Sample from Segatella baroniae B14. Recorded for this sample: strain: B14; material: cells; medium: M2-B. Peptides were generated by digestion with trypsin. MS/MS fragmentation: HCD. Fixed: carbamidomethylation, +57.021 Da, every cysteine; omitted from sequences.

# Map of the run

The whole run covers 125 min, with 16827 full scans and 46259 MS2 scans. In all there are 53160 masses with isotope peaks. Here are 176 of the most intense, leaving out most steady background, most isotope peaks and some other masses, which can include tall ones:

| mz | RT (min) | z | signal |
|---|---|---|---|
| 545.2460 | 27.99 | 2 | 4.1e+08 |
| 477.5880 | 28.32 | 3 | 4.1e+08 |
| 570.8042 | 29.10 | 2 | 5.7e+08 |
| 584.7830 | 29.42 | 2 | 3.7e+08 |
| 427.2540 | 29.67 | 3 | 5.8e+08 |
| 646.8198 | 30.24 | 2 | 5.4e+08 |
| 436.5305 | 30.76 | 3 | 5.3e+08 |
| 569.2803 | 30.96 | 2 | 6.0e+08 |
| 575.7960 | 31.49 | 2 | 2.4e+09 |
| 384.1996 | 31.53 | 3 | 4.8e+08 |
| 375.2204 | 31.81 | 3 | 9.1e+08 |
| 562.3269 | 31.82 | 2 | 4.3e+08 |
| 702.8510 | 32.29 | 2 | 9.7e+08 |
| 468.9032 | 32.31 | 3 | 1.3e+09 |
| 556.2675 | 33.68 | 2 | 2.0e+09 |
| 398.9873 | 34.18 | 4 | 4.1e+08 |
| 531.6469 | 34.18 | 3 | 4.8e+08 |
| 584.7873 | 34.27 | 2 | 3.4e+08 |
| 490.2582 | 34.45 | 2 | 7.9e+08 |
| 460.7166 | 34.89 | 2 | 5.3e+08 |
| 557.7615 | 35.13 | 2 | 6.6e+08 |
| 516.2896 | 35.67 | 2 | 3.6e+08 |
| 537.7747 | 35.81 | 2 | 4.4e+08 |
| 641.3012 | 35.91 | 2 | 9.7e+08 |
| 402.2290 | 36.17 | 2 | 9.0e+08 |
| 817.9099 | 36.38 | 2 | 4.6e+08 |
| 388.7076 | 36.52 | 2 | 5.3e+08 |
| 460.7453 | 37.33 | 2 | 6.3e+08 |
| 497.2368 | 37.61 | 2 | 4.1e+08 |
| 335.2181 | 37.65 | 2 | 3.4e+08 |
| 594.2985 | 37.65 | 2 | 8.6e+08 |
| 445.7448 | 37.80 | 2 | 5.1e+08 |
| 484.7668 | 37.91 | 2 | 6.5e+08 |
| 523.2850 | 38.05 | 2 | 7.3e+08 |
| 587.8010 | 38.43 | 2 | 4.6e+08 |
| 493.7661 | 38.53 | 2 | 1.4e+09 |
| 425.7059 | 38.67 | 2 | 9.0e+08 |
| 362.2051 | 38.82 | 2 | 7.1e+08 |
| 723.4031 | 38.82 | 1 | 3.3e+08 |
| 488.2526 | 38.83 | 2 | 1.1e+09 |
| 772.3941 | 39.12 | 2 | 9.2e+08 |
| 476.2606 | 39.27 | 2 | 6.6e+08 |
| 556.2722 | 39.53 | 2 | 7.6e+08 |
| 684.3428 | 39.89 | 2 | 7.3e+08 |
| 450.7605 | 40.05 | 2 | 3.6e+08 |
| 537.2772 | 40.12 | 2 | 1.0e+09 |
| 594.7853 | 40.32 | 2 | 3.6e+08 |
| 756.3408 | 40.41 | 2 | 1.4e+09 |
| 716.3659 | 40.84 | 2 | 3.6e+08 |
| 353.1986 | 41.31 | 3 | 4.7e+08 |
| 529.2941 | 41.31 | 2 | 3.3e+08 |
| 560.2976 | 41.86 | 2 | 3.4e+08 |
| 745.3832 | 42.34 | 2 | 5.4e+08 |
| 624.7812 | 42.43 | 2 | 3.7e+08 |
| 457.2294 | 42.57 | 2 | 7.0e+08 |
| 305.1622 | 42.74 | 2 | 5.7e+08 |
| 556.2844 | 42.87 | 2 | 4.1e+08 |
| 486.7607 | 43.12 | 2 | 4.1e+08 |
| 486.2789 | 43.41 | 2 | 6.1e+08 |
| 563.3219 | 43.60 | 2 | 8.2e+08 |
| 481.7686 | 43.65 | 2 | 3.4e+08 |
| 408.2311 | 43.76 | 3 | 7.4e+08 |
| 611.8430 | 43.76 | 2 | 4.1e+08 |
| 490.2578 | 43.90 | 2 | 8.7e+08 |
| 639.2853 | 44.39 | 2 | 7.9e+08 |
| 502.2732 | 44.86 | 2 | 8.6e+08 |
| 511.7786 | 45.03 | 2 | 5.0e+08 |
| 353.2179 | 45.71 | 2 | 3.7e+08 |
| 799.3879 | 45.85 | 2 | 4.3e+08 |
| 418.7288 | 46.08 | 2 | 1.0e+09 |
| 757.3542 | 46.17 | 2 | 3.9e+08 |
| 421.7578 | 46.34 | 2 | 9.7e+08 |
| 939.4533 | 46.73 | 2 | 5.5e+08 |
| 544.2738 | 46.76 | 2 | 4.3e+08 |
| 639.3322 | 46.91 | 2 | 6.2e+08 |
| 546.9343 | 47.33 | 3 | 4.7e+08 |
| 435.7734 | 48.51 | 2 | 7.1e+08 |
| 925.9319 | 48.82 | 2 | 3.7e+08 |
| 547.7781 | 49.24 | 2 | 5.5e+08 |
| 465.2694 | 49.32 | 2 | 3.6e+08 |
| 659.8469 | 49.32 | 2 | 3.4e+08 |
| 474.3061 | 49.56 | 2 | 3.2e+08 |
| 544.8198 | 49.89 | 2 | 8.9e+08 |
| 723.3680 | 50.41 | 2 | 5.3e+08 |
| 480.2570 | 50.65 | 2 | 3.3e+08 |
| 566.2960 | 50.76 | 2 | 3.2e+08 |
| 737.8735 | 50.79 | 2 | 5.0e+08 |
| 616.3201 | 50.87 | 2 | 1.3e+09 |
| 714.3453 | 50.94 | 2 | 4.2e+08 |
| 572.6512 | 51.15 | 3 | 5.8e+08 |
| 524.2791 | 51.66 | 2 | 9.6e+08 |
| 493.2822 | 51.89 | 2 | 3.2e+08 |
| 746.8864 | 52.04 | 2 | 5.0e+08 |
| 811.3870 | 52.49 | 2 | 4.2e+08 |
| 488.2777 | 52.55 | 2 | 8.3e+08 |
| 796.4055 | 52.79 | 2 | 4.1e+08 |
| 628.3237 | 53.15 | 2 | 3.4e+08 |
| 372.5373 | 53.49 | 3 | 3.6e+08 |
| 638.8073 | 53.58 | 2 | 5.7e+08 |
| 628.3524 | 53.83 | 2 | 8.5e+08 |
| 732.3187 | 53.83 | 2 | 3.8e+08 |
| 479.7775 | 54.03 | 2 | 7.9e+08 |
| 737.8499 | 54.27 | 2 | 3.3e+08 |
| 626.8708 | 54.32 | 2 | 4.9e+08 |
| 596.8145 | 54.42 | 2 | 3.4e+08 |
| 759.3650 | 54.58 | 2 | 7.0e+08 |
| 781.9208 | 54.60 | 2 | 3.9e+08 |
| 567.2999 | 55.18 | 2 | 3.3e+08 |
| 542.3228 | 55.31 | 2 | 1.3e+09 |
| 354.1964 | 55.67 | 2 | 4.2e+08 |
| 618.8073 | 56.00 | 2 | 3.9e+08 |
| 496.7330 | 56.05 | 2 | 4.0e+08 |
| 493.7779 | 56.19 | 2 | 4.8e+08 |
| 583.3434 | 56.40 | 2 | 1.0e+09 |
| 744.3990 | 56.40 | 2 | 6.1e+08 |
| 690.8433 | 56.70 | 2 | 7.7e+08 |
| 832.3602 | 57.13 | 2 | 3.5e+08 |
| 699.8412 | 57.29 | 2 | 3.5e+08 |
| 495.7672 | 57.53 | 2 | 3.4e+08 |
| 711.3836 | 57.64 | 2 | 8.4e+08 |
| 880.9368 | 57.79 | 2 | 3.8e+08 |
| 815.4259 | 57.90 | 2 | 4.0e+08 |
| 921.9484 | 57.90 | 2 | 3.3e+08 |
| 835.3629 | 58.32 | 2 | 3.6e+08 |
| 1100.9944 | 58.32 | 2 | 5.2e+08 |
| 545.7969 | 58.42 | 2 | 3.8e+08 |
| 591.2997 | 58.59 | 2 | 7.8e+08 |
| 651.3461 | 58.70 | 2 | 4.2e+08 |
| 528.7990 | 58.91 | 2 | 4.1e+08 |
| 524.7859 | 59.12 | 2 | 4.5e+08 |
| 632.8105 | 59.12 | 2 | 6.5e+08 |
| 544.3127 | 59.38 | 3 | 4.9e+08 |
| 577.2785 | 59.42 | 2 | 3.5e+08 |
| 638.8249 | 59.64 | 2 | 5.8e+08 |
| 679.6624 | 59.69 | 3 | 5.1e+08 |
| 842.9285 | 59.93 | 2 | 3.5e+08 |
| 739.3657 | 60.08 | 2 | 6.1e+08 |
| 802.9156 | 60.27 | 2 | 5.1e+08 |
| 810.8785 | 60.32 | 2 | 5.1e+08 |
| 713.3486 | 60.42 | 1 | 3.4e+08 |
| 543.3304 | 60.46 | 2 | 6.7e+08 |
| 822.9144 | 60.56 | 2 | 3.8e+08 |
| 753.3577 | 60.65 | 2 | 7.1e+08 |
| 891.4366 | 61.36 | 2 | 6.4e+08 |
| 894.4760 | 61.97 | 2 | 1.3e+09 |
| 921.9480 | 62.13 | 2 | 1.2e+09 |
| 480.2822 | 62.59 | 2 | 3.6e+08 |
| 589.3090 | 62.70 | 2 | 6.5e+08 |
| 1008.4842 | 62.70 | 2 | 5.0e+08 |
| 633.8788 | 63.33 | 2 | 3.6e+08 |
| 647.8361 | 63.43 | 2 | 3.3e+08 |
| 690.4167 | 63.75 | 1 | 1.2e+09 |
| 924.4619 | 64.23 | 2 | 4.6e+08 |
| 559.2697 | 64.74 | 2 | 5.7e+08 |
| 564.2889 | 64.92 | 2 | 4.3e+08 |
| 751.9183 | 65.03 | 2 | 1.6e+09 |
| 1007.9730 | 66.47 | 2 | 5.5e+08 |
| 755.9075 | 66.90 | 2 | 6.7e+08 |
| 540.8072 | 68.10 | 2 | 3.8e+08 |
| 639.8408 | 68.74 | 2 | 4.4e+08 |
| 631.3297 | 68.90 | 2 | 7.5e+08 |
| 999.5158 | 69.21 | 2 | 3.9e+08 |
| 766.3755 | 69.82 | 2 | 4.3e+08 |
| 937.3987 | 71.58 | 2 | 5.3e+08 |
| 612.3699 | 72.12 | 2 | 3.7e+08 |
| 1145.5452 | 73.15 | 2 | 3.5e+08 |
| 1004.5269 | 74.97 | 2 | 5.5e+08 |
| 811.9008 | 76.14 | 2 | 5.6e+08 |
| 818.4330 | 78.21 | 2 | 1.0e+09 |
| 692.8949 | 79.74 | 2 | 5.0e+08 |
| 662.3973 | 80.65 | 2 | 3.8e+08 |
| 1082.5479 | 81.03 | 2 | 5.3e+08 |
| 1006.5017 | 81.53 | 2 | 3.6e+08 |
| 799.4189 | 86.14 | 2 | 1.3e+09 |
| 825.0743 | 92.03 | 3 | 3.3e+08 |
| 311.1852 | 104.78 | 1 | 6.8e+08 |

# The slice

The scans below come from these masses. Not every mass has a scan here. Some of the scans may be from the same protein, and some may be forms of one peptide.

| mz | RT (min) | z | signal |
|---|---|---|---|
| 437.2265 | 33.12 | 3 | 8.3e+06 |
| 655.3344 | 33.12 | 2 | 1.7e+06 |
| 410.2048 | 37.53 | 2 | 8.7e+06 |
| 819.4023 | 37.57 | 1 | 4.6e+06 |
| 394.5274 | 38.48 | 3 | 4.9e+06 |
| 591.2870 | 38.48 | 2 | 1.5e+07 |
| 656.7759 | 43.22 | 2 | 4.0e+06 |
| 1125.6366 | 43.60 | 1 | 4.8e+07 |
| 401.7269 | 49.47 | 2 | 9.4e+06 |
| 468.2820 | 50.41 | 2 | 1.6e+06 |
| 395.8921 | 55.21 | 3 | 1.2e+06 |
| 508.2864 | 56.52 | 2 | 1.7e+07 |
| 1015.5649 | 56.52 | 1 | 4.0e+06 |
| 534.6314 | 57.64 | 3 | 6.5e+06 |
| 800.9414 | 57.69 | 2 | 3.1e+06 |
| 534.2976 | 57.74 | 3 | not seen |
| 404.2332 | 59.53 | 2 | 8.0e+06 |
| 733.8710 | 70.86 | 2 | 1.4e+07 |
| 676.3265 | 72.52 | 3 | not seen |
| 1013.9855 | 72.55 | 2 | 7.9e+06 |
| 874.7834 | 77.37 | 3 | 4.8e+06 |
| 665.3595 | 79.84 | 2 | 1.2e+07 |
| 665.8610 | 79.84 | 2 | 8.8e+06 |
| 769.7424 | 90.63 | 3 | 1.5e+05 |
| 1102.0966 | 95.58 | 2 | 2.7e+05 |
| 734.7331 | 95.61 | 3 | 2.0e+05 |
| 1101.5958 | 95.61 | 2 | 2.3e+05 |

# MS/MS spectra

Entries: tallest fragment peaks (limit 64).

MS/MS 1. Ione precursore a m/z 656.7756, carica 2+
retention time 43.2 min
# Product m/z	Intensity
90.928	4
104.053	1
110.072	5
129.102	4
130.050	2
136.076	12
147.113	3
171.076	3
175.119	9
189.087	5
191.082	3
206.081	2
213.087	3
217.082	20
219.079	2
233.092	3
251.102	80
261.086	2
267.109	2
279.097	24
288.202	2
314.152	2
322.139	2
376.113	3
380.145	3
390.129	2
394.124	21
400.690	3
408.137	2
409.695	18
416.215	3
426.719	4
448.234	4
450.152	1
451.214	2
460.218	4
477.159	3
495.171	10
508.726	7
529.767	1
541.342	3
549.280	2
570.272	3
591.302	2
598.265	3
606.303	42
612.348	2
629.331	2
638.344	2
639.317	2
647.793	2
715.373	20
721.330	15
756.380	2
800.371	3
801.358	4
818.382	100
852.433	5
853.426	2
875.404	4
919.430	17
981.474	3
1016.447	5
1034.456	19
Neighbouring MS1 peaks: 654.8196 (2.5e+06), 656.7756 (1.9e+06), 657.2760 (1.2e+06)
Peak assignments: 175.119 y1; 288.202 y2; 448.234 y3; 549.280 y4; 606.303 y5; 721.330 y6; 818.382 y7; 409.695 y7^2+; 919.430 y8; 460.218 y8^2+; 1034.456 y9; 279.097 b2; 394.124 b3; 495.171 b4; 800.371 y7-H2O; 801.358 y7-NH3; 400.690 y7-H2O^2+; 451.214 y8-H2O^2+; 1016.447 y9-H2O; 508.726 y9-H2O^2+; 261.086 b2-H2O; 376.113 b3-H2O; 477.159 b4-H2O; 251.102 a2; 189.087 int DT-CO; 213.087 int PD; 217.082 int DT; 380.145 int YDT; 136.076 Y immonium
Proposed peptide: DYDTPDGTCIR (confident)
Source protein: UDP-glucose 4-epimerase (galE, D8DXV1, Segatella baroniae)

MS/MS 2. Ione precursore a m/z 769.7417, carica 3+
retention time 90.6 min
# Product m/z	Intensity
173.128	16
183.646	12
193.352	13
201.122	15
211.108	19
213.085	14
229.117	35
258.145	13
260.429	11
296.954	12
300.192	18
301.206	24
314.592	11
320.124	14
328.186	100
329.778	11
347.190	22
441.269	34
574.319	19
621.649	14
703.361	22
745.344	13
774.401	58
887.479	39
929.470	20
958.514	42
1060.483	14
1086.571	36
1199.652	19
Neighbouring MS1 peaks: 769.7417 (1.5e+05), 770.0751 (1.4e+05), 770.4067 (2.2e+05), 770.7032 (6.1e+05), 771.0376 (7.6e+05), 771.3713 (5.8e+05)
Peak assignments: none
Proposed peptide: none found

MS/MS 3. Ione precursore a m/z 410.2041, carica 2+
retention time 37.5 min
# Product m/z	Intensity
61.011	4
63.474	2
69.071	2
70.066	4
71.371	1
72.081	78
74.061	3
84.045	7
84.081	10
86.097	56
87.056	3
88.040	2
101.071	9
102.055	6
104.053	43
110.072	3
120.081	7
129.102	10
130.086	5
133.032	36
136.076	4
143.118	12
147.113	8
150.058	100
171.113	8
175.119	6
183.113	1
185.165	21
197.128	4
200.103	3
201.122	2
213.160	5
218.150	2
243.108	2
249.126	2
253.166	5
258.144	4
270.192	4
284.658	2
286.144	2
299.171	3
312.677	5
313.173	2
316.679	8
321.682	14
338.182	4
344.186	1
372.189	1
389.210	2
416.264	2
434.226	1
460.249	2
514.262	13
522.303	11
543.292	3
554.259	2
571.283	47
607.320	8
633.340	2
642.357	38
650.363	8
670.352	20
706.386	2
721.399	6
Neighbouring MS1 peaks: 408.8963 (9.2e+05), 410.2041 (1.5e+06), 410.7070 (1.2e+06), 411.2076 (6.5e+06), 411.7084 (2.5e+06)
Peak assignments: 150.058 y1; 249.126 y2; 270.192 b2; 514.262 b4; 571.283 b5; 286.144 b5^2+; 670.352 b6; 253.166 b2-NH3; 554.259 b5-NH3; 543.292 a5; 642.357 a6; 72.081 V immonium; 84.045 E-H2O immonium; 86.097 L/I immonium; 88.040 D immonium; 102.055 E immonium; 104.053 M immonium
Proposed peptide: LREDGVM (fairly confident)
Source protein: UDP-glucose 4-epimerase (galE, D8DXV1, Segatella baroniae)

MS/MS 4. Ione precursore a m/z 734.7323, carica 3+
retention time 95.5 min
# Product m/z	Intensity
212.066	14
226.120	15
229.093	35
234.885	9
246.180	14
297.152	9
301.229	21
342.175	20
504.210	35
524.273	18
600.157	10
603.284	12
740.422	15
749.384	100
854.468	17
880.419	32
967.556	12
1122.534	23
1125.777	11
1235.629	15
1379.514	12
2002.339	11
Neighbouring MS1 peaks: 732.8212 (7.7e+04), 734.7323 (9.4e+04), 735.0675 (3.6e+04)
Peak assignments: 246.180 y2; 524.273 y4; 749.384 y6; 880.419 y7; 1122.534 y9; 1235.629 y10; 229.093 b2; 342.175 b3; 740.422 b7; 854.468 b8; 967.556 b9; 212.066 b2-NH3; 504.210 int PQYD
Proposed peptide: NNIVSLVNLLELMPQYDVK (confident)
Source protein: UDP-glucose 4-epimerase (galE, D8DXV1, Segatella baroniae)

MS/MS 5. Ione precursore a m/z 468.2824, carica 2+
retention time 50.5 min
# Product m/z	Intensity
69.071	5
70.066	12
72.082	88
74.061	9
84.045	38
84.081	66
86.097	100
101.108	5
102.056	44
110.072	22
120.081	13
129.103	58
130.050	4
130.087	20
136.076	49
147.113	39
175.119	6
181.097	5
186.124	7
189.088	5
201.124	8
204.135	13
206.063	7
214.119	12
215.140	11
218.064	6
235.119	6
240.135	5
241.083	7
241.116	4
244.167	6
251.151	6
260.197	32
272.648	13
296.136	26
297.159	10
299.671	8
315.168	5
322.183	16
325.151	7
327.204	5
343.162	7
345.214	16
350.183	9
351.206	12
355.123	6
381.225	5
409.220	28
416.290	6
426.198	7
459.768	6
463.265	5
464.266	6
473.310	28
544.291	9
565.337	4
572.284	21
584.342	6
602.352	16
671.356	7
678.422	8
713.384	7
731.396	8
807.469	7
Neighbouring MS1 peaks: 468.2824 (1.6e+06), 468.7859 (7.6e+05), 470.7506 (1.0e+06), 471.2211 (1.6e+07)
Peak assignments: 147.113 y1; 204.135 y2; 351.206 y3; 565.337 y5; 678.422 y6; 807.469 y7; 129.103 y1-H2O; 130.087 y1-NH3; 186.124 y2-H2O; 240.135 b2-H2O; 241.116 b2-NH3; 101.108 a1; 459.768 prec-NH3^2+; 74.061 T immonium; 84.045 E-H2O immonium; 84.081 K-NH3 immonium; 86.097 L/I immonium; 102.056 E immonium; 120.081 F immonium
Proposed peptide: KELTIFGK (confident)
Source protein: UDP-glucose 4-epimerase (galE, D8DXV1, Segatella baroniae)

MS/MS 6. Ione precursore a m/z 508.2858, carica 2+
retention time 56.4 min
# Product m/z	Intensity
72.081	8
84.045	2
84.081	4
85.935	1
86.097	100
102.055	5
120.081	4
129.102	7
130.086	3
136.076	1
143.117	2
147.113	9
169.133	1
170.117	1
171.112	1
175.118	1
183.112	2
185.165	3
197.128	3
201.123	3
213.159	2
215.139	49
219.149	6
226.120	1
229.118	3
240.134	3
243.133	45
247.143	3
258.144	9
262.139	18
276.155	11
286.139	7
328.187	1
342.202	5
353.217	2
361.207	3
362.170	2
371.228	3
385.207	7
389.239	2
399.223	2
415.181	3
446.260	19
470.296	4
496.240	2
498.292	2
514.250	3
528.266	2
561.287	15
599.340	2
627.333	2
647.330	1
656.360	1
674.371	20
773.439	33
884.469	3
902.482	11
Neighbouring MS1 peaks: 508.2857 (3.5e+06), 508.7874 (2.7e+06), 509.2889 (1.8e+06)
Peak assignments: 147.113 y1; 276.155 y2; 389.239 y3; 446.260 y4; 561.287 y5; 674.371 y6; 773.439 y7; 902.482 y8; 243.133 b2; 342.202 b3; 627.333 b6; 129.102 y1-H2O; 130.086 y1-NH3; 258.144 y2-H2O; 371.228 y3-H2O; 656.360 y6-H2O; 884.469 y8-H2O; 215.139 a2; 599.340 a6; 143.117 int GI-CO; 171.112 int GI; 185.165 int VL-CO; 201.123 int EV-CO; 213.159 int VL; 229.118 int EV; 286.139 int LDG; 328.187 int VLD; 385.207 int VLDG; 399.223 int LDGI; 415.181 int DGIE; 72.081 V immonium; 84.045 E-H2O immonium; 84.081 K-NH3 immonium; 86.097 L/I immonium; 102.055 E immonium
Proposed peptide: IEVLDGIEK (confident)
Source protein: UDP-glucose 4-epimerase (galE, D8DXV1, Segatella baroniae)

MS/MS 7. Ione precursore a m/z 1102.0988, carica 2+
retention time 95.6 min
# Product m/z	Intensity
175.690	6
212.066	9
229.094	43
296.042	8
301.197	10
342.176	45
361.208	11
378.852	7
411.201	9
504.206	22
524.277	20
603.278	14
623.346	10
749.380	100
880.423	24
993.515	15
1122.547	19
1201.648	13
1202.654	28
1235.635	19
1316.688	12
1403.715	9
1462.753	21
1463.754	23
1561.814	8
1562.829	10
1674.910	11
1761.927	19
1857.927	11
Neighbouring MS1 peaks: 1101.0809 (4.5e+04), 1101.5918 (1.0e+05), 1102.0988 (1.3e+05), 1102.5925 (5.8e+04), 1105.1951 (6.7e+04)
Peak assignments: 361.208 y3; 524.277 y4; 749.380 y6; 880.423 y7; 993.515 y8; 1122.547 y9; 1235.635 y10; 1462.753 y12; 1561.814 y13; 1674.910 y14; 1761.927 y15; 229.094 b2; 342.176 b3; 212.066 b2-NH3; 623.346 b6-H2O; 504.206 int PQYD; 603.278 int PQYDV; 1463.754 y12 iso1; 1562.829 y13 iso1
Proposed peptide: NNIVSLVNLLELMPQYDVK with an M+1 precursor (confident)
Source protein: UDP-glucose 4-epimerase (galE, D8DXV1, Segatella baroniae)

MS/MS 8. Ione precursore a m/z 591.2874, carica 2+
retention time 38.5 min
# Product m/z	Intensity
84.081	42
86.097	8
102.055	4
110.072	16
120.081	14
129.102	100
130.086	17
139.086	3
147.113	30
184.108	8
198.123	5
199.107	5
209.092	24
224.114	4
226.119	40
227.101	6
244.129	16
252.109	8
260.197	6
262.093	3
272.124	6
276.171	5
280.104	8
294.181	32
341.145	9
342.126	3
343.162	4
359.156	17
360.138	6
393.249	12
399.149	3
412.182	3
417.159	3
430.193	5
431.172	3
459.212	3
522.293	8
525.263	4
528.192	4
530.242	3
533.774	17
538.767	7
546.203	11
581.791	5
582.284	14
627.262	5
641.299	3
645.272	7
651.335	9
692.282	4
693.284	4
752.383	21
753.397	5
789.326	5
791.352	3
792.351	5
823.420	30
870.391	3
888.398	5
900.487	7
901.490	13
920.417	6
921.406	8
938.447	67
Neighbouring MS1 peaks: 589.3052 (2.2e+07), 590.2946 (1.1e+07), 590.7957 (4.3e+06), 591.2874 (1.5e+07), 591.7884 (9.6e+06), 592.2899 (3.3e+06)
Peak assignments: 147.113 y1; 294.181 y2; 393.249 y3; 522.293 y4; 651.335 y5; 752.383 y6; 823.420 y7; 938.447 y8; 533.774 y9^2+; 244.129 b2; 359.156 b3; 430.193 b4; 789.326 b7; 888.398 b8; 129.102 y1-H2O; 130.086 y1-NH3; 276.171 y2-H2O; 525.263 y9-NH3^2+; 226.119 b2-H2O; 227.101 b2-NH3; 341.145 b3-H2O; 342.126 b3-NH3; 412.182 b4-H2O; 870.391 b8-H2O; 582.284 prec-H2O^2+; 360.138 int TEE; 417.159 int DATE; 84.081 K-NH3 immonium; 102.055 E immonium; 120.081 F immonium
Proposed peptide: DKDATEEVFK (confident)
Source protein: UDP-glucose 4-epimerase (galE, D8DXV1, Segatella baroniae)

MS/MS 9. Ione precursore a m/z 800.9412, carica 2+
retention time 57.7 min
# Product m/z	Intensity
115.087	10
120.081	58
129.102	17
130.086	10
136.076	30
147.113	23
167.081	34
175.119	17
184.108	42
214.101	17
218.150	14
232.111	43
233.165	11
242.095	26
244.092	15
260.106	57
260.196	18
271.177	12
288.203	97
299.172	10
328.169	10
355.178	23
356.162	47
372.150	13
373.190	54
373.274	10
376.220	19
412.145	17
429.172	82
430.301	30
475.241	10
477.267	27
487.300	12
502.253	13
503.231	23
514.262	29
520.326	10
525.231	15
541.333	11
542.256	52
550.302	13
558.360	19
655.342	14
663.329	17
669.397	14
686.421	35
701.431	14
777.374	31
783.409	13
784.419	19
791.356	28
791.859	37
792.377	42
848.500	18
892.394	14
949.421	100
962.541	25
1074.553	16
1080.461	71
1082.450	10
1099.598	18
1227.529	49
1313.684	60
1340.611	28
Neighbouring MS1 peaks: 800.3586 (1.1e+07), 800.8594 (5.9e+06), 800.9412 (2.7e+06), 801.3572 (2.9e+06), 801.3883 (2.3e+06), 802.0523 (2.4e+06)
Peak assignments: 175.119 y1; 288.203 y2; 1074.553 y9; 1099.598 b10; 550.302 b10^2+; 1313.684 b12; 271.177 y2-NH3; 477.267 b9-H2O^2+; 120.081 F immonium
Proposed peptide: ITGVRPAFEQVDLR (fairly confident)
Source protein: UDP-glucose 4-epimerase (galE, D8DXV1, Segatella baroniae)

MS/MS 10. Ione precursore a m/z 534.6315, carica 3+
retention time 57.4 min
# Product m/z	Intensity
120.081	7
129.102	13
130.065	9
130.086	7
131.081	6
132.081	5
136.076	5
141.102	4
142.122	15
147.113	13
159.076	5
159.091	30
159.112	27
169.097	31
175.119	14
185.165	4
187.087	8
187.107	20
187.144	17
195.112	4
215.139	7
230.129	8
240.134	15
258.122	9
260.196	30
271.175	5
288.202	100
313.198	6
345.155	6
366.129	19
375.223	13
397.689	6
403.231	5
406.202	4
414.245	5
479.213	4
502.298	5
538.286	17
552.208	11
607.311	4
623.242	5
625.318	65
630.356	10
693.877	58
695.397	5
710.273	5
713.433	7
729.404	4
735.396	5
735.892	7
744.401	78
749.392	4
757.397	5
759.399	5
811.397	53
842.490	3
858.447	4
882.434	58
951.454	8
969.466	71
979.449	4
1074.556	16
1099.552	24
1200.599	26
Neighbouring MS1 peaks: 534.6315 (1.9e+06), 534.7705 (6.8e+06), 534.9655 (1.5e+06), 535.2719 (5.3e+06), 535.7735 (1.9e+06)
Peak assignments: 175.119 y1; 288.202 y2; 403.231 y3; 502.298 y4; 630.356 y5; 759.399 y6; 1074.556 y9; 693.877 y12^2+; 744.401 y13^2+; 215.139 b2; 842.490 b8; 271.175 y2-NH3; 735.396 y13-H2O^2+; 735.892 y13-NH3^2+; 187.144 a2; 313.198 int GVR; 414.245 int TGVR; 120.081 F immonium
Proposed peptide: ITGVRPAFEQVDLR with an M+1 precursor (confident)
Source protein: UDP-glucose 4-epimerase (galE, D8DXV1, Segatella baroniae)

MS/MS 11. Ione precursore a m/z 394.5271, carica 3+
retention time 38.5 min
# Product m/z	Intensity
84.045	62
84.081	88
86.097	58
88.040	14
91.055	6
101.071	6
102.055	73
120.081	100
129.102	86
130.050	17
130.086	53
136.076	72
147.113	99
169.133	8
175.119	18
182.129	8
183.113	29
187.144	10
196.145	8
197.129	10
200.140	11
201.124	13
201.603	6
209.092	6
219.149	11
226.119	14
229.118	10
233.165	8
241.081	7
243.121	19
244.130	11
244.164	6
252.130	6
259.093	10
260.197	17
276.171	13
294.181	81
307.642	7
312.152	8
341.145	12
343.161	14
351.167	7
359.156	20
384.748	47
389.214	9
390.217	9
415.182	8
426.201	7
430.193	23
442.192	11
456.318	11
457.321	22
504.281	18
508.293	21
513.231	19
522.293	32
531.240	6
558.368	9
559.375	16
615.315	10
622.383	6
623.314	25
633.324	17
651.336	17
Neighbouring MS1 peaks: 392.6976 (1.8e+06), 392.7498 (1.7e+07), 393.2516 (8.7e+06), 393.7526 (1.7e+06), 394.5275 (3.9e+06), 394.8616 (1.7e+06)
The same neutral mass as scan 8, at another charge and at about the same time. Recurring here: that scan's b2, b3, b4, y1, y2, y4 and y5.
Peak assignments: 147.113 y1; 294.181 y2; 197.129 y3^2+; 522.293 y4; 651.336 y5; 244.130 b2; 359.156 b3; 430.193 b4; 531.240 b5; 129.102 y1-H2O; 130.086 y1-NH3; 276.171 y2-H2O; 504.281 y4-H2O; 633.324 y5-H2O; 226.119 b2-H2O; 341.145 b3-H2O; 513.231 b5-H2O; 88.040 a1; 84.045 E-H2O immonium; 84.081 K-NH3 immonium; 102.055 E immonium; 120.081 F immonium
Proposed peptide: DKDATEEVFK (confident)
Source protein: UDP-glucose 4-epimerase (galE, D8DXV1, Segatella baroniae)

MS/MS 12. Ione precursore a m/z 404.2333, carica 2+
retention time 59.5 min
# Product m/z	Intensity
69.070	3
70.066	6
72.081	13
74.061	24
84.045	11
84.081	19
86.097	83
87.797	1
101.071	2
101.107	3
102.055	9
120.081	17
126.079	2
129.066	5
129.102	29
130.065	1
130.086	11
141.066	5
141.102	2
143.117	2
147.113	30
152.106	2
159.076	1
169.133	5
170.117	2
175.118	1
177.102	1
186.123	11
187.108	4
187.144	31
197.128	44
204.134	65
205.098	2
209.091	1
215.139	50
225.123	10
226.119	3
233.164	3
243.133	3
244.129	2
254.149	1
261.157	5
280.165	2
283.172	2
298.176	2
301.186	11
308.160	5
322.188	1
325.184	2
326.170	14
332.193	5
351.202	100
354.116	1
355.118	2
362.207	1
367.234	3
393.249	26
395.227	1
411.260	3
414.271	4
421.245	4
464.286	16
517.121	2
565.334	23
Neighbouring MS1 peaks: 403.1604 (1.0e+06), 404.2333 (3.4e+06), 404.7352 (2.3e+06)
Relative to scan 5, the neutral mass is about 128.10 Da lighter. Shared peaks include that scan's y1, y2, y3 and y5.
Peak assignments: 147.113 y1; 204.134 y2; 351.202 y3; 464.286 y4; 565.334 y5; 283.172 y5^2+; 243.133 b2; 129.102 y1-H2O; 130.086 y1-NH3; 186.123 y2-H2O; 187.108 y2-NH3; 225.123 b2-H2O; 326.170 b3-H2O; 102.055 a1; 215.139 a2; 395.227 prec-H2O^2+; 177.102 int FG-CO; 205.098 int FG; 362.207 int TIF; 74.061 T immonium; 84.045 E-H2O immonium; 84.081 K-NH3 immonium; 86.097 L/I immonium; 101.107 K immonium; 120.081 F immonium
Proposed peptide: ELTIFGK (confident)
Source protein: UDP-glucose 4-epimerase (galE, D8DXV1, Segatella baroniae)

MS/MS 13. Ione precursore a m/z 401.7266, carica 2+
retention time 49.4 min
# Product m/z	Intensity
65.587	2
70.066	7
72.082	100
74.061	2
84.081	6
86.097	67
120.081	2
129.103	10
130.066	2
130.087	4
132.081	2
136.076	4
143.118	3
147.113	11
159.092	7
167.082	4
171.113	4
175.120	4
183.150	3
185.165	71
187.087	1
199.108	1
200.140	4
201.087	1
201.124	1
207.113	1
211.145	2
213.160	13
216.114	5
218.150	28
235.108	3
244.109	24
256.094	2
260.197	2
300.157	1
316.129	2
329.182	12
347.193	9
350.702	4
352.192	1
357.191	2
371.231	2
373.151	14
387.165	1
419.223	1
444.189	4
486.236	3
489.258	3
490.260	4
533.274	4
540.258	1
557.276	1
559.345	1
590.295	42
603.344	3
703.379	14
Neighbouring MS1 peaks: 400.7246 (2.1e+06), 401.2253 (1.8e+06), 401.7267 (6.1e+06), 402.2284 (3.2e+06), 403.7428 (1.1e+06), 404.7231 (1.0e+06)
Peak assignments: 147.113 y1; 218.150 y2; 347.193 y3; 533.274 y4; 590.295 y5; 703.379 y6; 352.192 y6^2+; 213.160 b2; 129.103 y1-H2O; 130.087 y1-NH3; 200.140 y2-H2O; 201.124 y2-NH3; 329.182 y3-H2O; 185.165 a2; 143.118 int LG-CO; 171.113 int LG; 201.087 int EA; 216.114 int GW-CO; 244.109 int GW; 316.129 int WE; 357.191 int LGW; 373.151 int GWE; 387.165 int WEA; 444.189 int GWEA; 486.236 int LGWE; 72.082 V immonium; 84.081 K-NH3 immonium; 86.097 L/I immonium; 159.092 W immonium
Proposed peptide: VLGWEAK (confident)
Source protein: UDP-glucose 4-epimerase (galE, D8DXV1, Segatella baroniae)

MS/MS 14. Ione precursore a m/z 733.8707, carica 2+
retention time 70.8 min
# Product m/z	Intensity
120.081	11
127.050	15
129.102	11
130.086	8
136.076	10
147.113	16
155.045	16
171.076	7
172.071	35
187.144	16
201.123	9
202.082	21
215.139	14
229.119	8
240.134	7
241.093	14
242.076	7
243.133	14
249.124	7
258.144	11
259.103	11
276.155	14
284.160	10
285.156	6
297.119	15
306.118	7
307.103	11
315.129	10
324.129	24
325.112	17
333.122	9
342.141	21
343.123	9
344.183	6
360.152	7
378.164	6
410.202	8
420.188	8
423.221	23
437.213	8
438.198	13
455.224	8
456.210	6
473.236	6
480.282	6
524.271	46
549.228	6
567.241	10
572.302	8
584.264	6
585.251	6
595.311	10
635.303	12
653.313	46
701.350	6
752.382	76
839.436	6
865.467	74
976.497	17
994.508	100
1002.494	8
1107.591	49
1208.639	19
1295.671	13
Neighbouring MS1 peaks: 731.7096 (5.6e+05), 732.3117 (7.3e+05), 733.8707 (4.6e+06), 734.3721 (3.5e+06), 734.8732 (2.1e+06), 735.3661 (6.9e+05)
Peak assignments: 147.113 y1; 276.155 y2; 423.221 y3; 524.271 y4; 653.313 y5; 752.382 y6; 865.467 y7; 994.508 y8; 1107.591 y9; 1208.639 y10; 1295.671 y11; 172.071 b2; 259.103 b3; 360.152 b4; 473.236 b5; 129.102 y1-H2O; 130.086 y1-NH3; 258.144 y2-H2O; 635.303 y5-H2O; 976.497 y8-H2O; 155.045 b2-NH3; 241.093 b3-H2O; 242.076 b3-NH3; 342.141 b4-H2O; 343.123 b4-NH3; 455.224 b5-H2O; 456.210 b5-NH3; 584.264 b6-H2O; 585.251 b6-NH3; 187.144 int TL-CO; 201.123 int VE-CO; 202.082 int NS; 215.139 int TL; 229.119 int VE; 243.133 int LE; 249.124 int TF; 344.183 int TLE; 378.164 int ETF; 120.081 F immonium
Proposed peptide: GNSTLEIVETFEK (confident)
Source protein: UDP-glucose 4-epimerase (galE, D8DXV1, Segatella baroniae)

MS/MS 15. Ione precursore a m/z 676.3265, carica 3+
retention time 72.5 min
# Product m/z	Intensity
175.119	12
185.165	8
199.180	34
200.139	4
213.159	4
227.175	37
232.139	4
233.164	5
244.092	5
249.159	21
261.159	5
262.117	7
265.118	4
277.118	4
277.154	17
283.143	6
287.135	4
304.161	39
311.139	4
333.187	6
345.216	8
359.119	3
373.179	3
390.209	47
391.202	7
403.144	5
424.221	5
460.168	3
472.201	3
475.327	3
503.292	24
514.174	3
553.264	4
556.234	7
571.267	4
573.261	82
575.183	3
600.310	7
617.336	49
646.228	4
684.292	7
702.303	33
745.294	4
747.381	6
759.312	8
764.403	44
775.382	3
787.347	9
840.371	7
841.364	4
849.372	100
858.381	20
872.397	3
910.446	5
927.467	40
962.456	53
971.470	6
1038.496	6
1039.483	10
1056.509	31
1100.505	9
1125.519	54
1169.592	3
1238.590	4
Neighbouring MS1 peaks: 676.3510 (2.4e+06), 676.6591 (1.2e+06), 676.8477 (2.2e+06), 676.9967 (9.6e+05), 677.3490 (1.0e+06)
Peak assignments: 175.119 y1; 232.139 y2; 333.187 y3; 390.209 y4; 503.292 y5; 617.336 y6; 764.403 y7; 927.467 y8; 1056.509 y9; 1169.592 y10; 213.159 b2; 571.267 b5; 787.347 b7; 858.381 b8; 971.470 b9; 1100.505 b10; 373.179 y4-NH3; 600.310 y6-NH3; 747.381 y7-NH3; 910.446 y8-NH3; 1038.496 y9-H2O; 1039.483 y9-NH3; 553.264 b5-H2O; 840.371 b8-H2O; 185.165 a2; 359.119 int DQD; 403.144 int DTDA; 460.168 int DQDT; 472.201 int LDQD
Proposed peptide: VLDQDTDAIEYFNIGTGR (confident)
Source protein: UDP-glucose 4-epimerase (galE, D8DXV1, Segatella baroniae)
Likely interfering peptide: LLYLFEPGDER, 2+, precursor 676.35. Ions: 227.175 b2; 304.161 y2; 573.261 y5; 702.303 y6; 849.372 y7; 962.456 y8; 1125.519 y9

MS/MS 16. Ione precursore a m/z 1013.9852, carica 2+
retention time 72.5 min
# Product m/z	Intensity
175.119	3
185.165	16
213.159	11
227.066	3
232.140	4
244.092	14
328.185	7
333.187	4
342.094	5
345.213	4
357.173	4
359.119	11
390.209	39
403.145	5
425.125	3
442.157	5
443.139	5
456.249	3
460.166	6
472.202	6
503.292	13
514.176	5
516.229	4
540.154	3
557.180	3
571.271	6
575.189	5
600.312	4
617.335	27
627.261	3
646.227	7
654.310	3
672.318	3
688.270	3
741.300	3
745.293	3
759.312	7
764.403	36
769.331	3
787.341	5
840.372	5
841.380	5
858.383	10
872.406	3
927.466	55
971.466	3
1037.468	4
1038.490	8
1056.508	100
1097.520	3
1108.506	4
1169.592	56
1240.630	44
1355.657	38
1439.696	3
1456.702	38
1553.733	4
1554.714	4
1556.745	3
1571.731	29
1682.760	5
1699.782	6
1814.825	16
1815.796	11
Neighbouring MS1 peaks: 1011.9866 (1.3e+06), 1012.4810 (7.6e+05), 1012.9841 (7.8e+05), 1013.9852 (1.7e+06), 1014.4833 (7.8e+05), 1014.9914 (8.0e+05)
Same neutral mass as scan 15, at another charge and at about the same time. Shared peaks include scan 15's y3, y4, y5, y6, y7, y8, y9 and y10.
Peak assignments: 175.119 y1; 232.140 y2; 333.187 y3; 390.209 y4; 503.292 y5; 617.335 y6; 764.403 y7; 927.466 y8; 1056.508 y9; 1169.592 y10; 1240.630 y11; 1355.657 y12; 1456.702 y13; 1571.731 y14; 1699.782 y15; 1814.825 y16; 213.159 b2; 328.185 b3; 456.249 b4; 571.271 b5; 672.318 b6; 787.341 b7; 858.383 b8; 971.466 b9; 600.312 y6-NH3; 1038.490 y9-H2O; 1554.714 y14-NH3; 1682.760 y15-NH3; 654.310 b6-H2O; 769.331 b7-H2O; 840.372 b8-H2O; 185.165 a2; 244.092 int DQ; 359.119 int DQD; 403.145 int DTDA; 460.166 int DQDT; 472.202 int LDQD; 841.380 b8-H2O iso1
Proposed peptide: VLDQDTDAIEYFNIGTGR (confident)
Source protein: UDP-glucose 4-epimerase (galE, D8DXV1, Segatella baroniae)

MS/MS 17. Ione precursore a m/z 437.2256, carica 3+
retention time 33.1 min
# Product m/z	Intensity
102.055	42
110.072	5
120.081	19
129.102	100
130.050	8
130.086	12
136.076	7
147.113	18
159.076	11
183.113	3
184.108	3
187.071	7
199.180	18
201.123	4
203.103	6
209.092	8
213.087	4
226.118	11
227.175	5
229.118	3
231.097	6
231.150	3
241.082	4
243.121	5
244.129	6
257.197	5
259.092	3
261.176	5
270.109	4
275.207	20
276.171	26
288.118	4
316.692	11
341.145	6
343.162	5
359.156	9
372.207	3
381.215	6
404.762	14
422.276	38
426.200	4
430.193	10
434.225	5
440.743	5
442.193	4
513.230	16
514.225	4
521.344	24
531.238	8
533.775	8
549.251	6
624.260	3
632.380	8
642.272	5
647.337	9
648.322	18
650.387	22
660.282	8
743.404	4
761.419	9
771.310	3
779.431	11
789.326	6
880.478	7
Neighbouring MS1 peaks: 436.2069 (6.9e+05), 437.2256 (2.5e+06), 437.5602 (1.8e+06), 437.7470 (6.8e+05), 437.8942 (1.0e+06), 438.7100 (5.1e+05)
Compared with scan 8, this peptide measures about 128.09 Da heavier. Recurring here: that scan's b2, b3, b4, b7 and y1. Shifted by that mass: that scan's y2 to 422.276 (y3 here), y3 to 521.344 (y4 here), y4 to 650.387 (y5 here), y5 to 779.431 (y6 here), y6 to 880.478 (y7 here).
Peak assignments: 147.113 y1; 275.207 y2; 422.276 y3; 521.344 y4; 261.176 y4^2+; 650.387 y5; 779.431 y6; 880.478 y7; 440.743 y7^2+; 533.775 y9^2+; 244.129 b2; 359.156 b3; 430.193 b4; 531.238 b5; 660.282 b6; 789.326 b7; 129.102 y1-H2O; 130.086 y1-NH3; 257.197 y2-H2O; 632.380 y5-H2O; 316.692 y5-H2O^2+; 761.419 y6-H2O; 381.215 y6-H2O^2+; 226.118 b2-H2O; 341.145 b3-H2O; 513.230 b5-H2O; 642.272 b6-H2O; 771.310 b7-H2O; 159.076 int DA-CO; 187.071 int DA; 201.123 int EV-CO; 203.103 int TE-CO; 213.087 int TE-H2O; 229.118 int EV; 231.097 int TE; 241.082 int EE-H2O; 259.092 int EE; 270.109 int DAT-H2O; 276.171 int FK; 288.118 int DAT; 102.055 E immonium; 120.081 F immonium
Proposed peptide: DKDATEEVFKK (confident)
Source protein: UDP-glucose 4-epimerase (galE, D8DXV1, Segatella baroniae)

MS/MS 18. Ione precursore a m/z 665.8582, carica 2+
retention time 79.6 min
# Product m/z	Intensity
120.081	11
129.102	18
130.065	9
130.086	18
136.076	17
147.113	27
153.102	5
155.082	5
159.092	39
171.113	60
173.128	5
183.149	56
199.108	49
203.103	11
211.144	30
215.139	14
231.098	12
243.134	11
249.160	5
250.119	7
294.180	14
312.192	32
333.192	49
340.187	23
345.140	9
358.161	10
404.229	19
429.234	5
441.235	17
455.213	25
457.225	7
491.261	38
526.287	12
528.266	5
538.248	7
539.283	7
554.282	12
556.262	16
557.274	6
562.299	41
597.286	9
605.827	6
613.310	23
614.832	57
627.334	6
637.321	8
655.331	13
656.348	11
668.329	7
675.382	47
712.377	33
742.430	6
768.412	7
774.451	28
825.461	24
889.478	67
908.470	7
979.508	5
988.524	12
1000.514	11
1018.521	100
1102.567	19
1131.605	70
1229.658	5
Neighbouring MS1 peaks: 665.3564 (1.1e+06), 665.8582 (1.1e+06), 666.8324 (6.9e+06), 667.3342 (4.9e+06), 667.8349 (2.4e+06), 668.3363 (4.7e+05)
Peak assignments: 147.113 y1; 333.192 y2; 404.229 y3; 491.261 y4; 562.299 y5; 675.382 y6; 774.451 y7; 889.478 y8; 1018.521 y9; 1131.605 y10; 614.832 y11^2+; 199.108 b2; 312.192 b3; 441.235 b4; 556.262 b5; 655.331 b6; 768.412 b7; 129.102 y1-H2O; 130.086 y1-NH3; 1000.514 y9-H2O; 605.827 y11-H2O^2+; 294.180 b3-H2O; 538.248 b5-H2O; 637.321 b6-H2O; 908.470 b9-H2O; 979.508 b10-H2O; 171.113 a2; 528.266 a5; 627.334 a6; 656.348 prec-H2O^2+; 183.149 int PL-CO; 211.144 int PL; 215.139 int LE-CO; 243.134 int LE; 340.187 int PLE; 358.161 int LED; 455.213 int PLED; 554.282 int PLEDV; 159.092 W immonium
Proposed peptide: TPLEDVLASAWK with an M+1 precursor (confident)
Source protein: UDP-glucose 4-epimerase (galE, D8DXV1, Segatella baroniae)

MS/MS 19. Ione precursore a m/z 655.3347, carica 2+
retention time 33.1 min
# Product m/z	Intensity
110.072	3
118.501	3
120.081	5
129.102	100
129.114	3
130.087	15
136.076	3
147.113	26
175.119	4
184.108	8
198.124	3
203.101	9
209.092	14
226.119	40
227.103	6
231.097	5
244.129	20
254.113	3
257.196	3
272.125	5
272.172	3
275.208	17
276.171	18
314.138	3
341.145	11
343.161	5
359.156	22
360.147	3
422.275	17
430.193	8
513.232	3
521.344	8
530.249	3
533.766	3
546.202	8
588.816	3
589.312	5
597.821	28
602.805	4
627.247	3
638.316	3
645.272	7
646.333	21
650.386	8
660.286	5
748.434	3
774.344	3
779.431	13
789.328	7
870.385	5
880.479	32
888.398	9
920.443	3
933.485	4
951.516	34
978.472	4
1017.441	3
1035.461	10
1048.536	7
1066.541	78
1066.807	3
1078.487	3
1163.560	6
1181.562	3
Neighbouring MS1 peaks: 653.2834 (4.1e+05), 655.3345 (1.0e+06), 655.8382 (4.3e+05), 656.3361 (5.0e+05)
The same neutral mass as scan 17, in a different charge state and at about the same time. Recurring here: that scan's b7, y1, y2, y3, y4, y5, y6 and y7.
Peak assignments: 147.113 y1; 275.208 y2; 422.275 y3; 521.344 y4; 650.386 y5; 779.431 y6; 880.479 y7; 951.516 y8; 1066.541 y9; 597.821 y10^2+; 244.129 b2; 359.156 b3; 430.193 b4; 660.286 b6; 789.328 b7; 888.398 b8; 1035.461 b9; 1163.560 b10; 129.102 y1-H2O; 130.087 y1-NH3; 257.196 y2-H2O; 1048.536 y9-H2O; 588.816 y10-H2O^2+; 589.312 y10-NH3^2+; 226.119 b2-H2O; 227.103 b2-NH3; 341.145 b3-H2O; 513.232 b5-H2O; 870.385 b8-H2O; 646.333 prec-H2O^2+; 203.101 int TE-CO; 231.097 int TE; 276.171 int FK; 120.081 F immonium
Proposed peptide: DKDATEEVFKK (confident)
Source protein: UDP-glucose 4-epimerase (galE, D8DXV1, Segatella baroniae)

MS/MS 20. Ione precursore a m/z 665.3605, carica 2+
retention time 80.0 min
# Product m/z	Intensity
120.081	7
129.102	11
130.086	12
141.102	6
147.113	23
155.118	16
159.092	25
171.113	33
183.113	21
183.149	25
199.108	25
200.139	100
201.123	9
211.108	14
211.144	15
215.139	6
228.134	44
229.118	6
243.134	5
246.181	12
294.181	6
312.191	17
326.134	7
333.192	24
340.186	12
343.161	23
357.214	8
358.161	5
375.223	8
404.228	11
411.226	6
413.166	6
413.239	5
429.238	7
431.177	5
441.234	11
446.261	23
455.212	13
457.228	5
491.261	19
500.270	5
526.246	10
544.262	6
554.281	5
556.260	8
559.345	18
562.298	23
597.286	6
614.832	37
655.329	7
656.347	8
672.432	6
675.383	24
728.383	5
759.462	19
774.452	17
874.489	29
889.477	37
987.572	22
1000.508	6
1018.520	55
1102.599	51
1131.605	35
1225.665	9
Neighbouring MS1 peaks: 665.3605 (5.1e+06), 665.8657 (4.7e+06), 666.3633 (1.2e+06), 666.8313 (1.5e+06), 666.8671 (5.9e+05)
Peak assignments: 147.113 y1; 333.192 y2; 404.228 y3; 491.261 y4; 562.298 y5; 675.383 y6; 774.452 y7; 889.477 y8; 1018.520 y9; 1131.605 y10; 614.832 y11^2+; 199.108 b2; 312.191 b3; 441.234 b4; 556.260 b5; 655.329 b6; 129.102 y1-H2O; 130.086 y1-NH3; 1000.508 y9-H2O; 294.181 b3-H2O; 171.113 a2; 413.239 a4; 656.347 prec-H2O^2+; 183.149 int PL-CO; 211.144 int PL; 215.139 int LE-CO; 243.134 int LE; 340.186 int PLE; 358.161 int LED; 455.212 int PLED; 457.228 int LEDV; 554.281 int PLEDV; 159.092 W immonium
Proposed peptide: TPLEDVLASAWK (fairly confident)
Source protein: UDP-glucose 4-epimerase (galE, D8DXV1, Segatella baroniae)

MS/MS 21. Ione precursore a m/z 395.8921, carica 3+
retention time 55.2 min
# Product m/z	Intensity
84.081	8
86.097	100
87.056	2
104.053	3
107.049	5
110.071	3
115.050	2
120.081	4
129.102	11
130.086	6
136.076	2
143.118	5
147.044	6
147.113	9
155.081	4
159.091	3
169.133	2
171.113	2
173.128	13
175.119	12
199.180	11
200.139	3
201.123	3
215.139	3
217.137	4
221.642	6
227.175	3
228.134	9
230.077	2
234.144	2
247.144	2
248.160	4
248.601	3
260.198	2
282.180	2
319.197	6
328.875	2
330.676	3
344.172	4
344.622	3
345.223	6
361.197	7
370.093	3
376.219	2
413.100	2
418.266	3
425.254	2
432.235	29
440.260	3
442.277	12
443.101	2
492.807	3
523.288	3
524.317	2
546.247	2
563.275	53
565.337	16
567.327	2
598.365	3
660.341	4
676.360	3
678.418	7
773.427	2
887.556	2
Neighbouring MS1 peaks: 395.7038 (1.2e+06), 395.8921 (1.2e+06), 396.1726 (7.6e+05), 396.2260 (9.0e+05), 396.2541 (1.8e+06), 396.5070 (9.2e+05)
Peak assignments: 147.113 y1; 234.144 y2; 376.219 y4; 523.288 y5; 660.341 y6; 330.676 y6^2+; 773.427 y7; 129.102 y1-H2O; 130.086 y1-NH3; 215.139 a2; 84.081 K-NH3 immonium; 86.097 L/I immonium; 110.071 H immonium; 120.081 F immonium
Proposed peptide: IEGIIHFAASK (confident)
Source protein: UDP-glucose 4-epimerase (galE, D8DXV1, Segatella baroniae)

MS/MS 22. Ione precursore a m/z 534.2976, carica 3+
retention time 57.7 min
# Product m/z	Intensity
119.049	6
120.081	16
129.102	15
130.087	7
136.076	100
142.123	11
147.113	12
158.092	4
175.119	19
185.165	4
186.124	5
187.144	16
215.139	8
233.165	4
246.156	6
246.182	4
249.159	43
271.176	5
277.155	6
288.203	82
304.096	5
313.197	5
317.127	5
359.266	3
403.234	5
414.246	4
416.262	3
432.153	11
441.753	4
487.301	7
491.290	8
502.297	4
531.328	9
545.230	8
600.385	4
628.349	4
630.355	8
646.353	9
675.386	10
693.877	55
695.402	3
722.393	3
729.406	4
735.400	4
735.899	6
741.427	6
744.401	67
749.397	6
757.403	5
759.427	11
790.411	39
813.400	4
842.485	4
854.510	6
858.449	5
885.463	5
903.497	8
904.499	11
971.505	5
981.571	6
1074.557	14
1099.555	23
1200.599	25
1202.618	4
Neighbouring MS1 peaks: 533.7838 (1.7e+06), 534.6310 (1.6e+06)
Same neutral mass as scan 9, at another charge and at about the same time. Recurring here: that scan's y1, y2 and y9.
Peak assignments: 175.119 y1; 288.203 y2; 403.234 y3; 502.297 y4; 630.355 y5; 1074.557 y9; 693.877 y12^2+; 744.401 y13^2+; 215.139 b2; 842.485 b8; 158.092 y1-NH3; 271.176 y2-NH3; 735.400 y13-H2O^2+; 187.144 a2; 313.197 int GVR; 414.246 int TGVR; 120.081 F immonium; 735.899 y13-H2O^2+ iso1
Proposed peptide: ITGVRPAFEQVDLR (confident)
Source protein: UDP-glucose 4-epimerase (galE, D8DXV1, Segatella baroniae)

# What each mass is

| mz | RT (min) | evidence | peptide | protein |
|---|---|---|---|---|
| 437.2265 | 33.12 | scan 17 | DKDATEEVFKK | galE |
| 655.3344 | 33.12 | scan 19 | DKDATEEVFKK | galE |
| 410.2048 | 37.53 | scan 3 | LREDGVM | galE |
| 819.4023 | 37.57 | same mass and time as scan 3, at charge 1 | LREDGVM | galE |
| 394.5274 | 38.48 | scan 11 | DKDATEEVFK | galE |
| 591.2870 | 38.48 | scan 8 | DKDATEEVFK | galE |
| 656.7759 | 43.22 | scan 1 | DYDTPDGTCIR | galE |
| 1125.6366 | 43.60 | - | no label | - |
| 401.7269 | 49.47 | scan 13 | VLGWEAK | galE |
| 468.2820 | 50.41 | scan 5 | KELTIFGK | galE |
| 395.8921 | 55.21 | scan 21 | IEGIIHFAASK | galE |
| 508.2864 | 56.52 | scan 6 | IEVLDGIEK | galE |
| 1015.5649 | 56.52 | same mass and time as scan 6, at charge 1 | IEVLDGIEK | galE |
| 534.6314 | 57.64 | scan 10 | ITGVRPAFEQVDLR with an M+1 precursor | galE |
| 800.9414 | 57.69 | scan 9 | ITGVRPAFEQVDLR | galE |
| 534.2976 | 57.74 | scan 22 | ITGVRPAFEQVDLR | galE |
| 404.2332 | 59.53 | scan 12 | ELTIFGK | galE |
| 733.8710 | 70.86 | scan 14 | GNSTLEIVETFEK | galE |
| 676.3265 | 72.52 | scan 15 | VLDQDTDAIEYFNIGTGR | galE |
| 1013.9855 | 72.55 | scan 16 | VLDQDTDAIEYFNIGTGR | galE |
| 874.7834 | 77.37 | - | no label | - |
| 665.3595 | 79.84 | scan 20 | TPLEDVLASAWK | galE |
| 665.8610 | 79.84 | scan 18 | TPLEDVLASAWK with an M+1 precursor | galE |
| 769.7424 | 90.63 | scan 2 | no label | - |
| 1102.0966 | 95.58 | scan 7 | NNIVSLVNLLELMPQYDVK with an M+1 precursor | galE |
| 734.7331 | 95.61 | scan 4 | NNIVSLVNLLELMPQYDVK | galE |
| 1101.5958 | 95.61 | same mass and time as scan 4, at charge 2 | NNIVSLVNLLELMPQYDVK | galE |

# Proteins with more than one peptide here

- Scans 1, 3, 4, 5, 6, 7, 8, 9, 10, 11, 12, 13, 14, 15, 16, 17, 18, 19, 20, 21 and 22: 14 peptides of UDP-glucose 4-epimerase (galE, D8DXV1, Segatella baroniae). These scans cover residues 40-73, 77-87, 102-120, 218-236, 255-285, 316-334 and 339-345 of its 345 residues.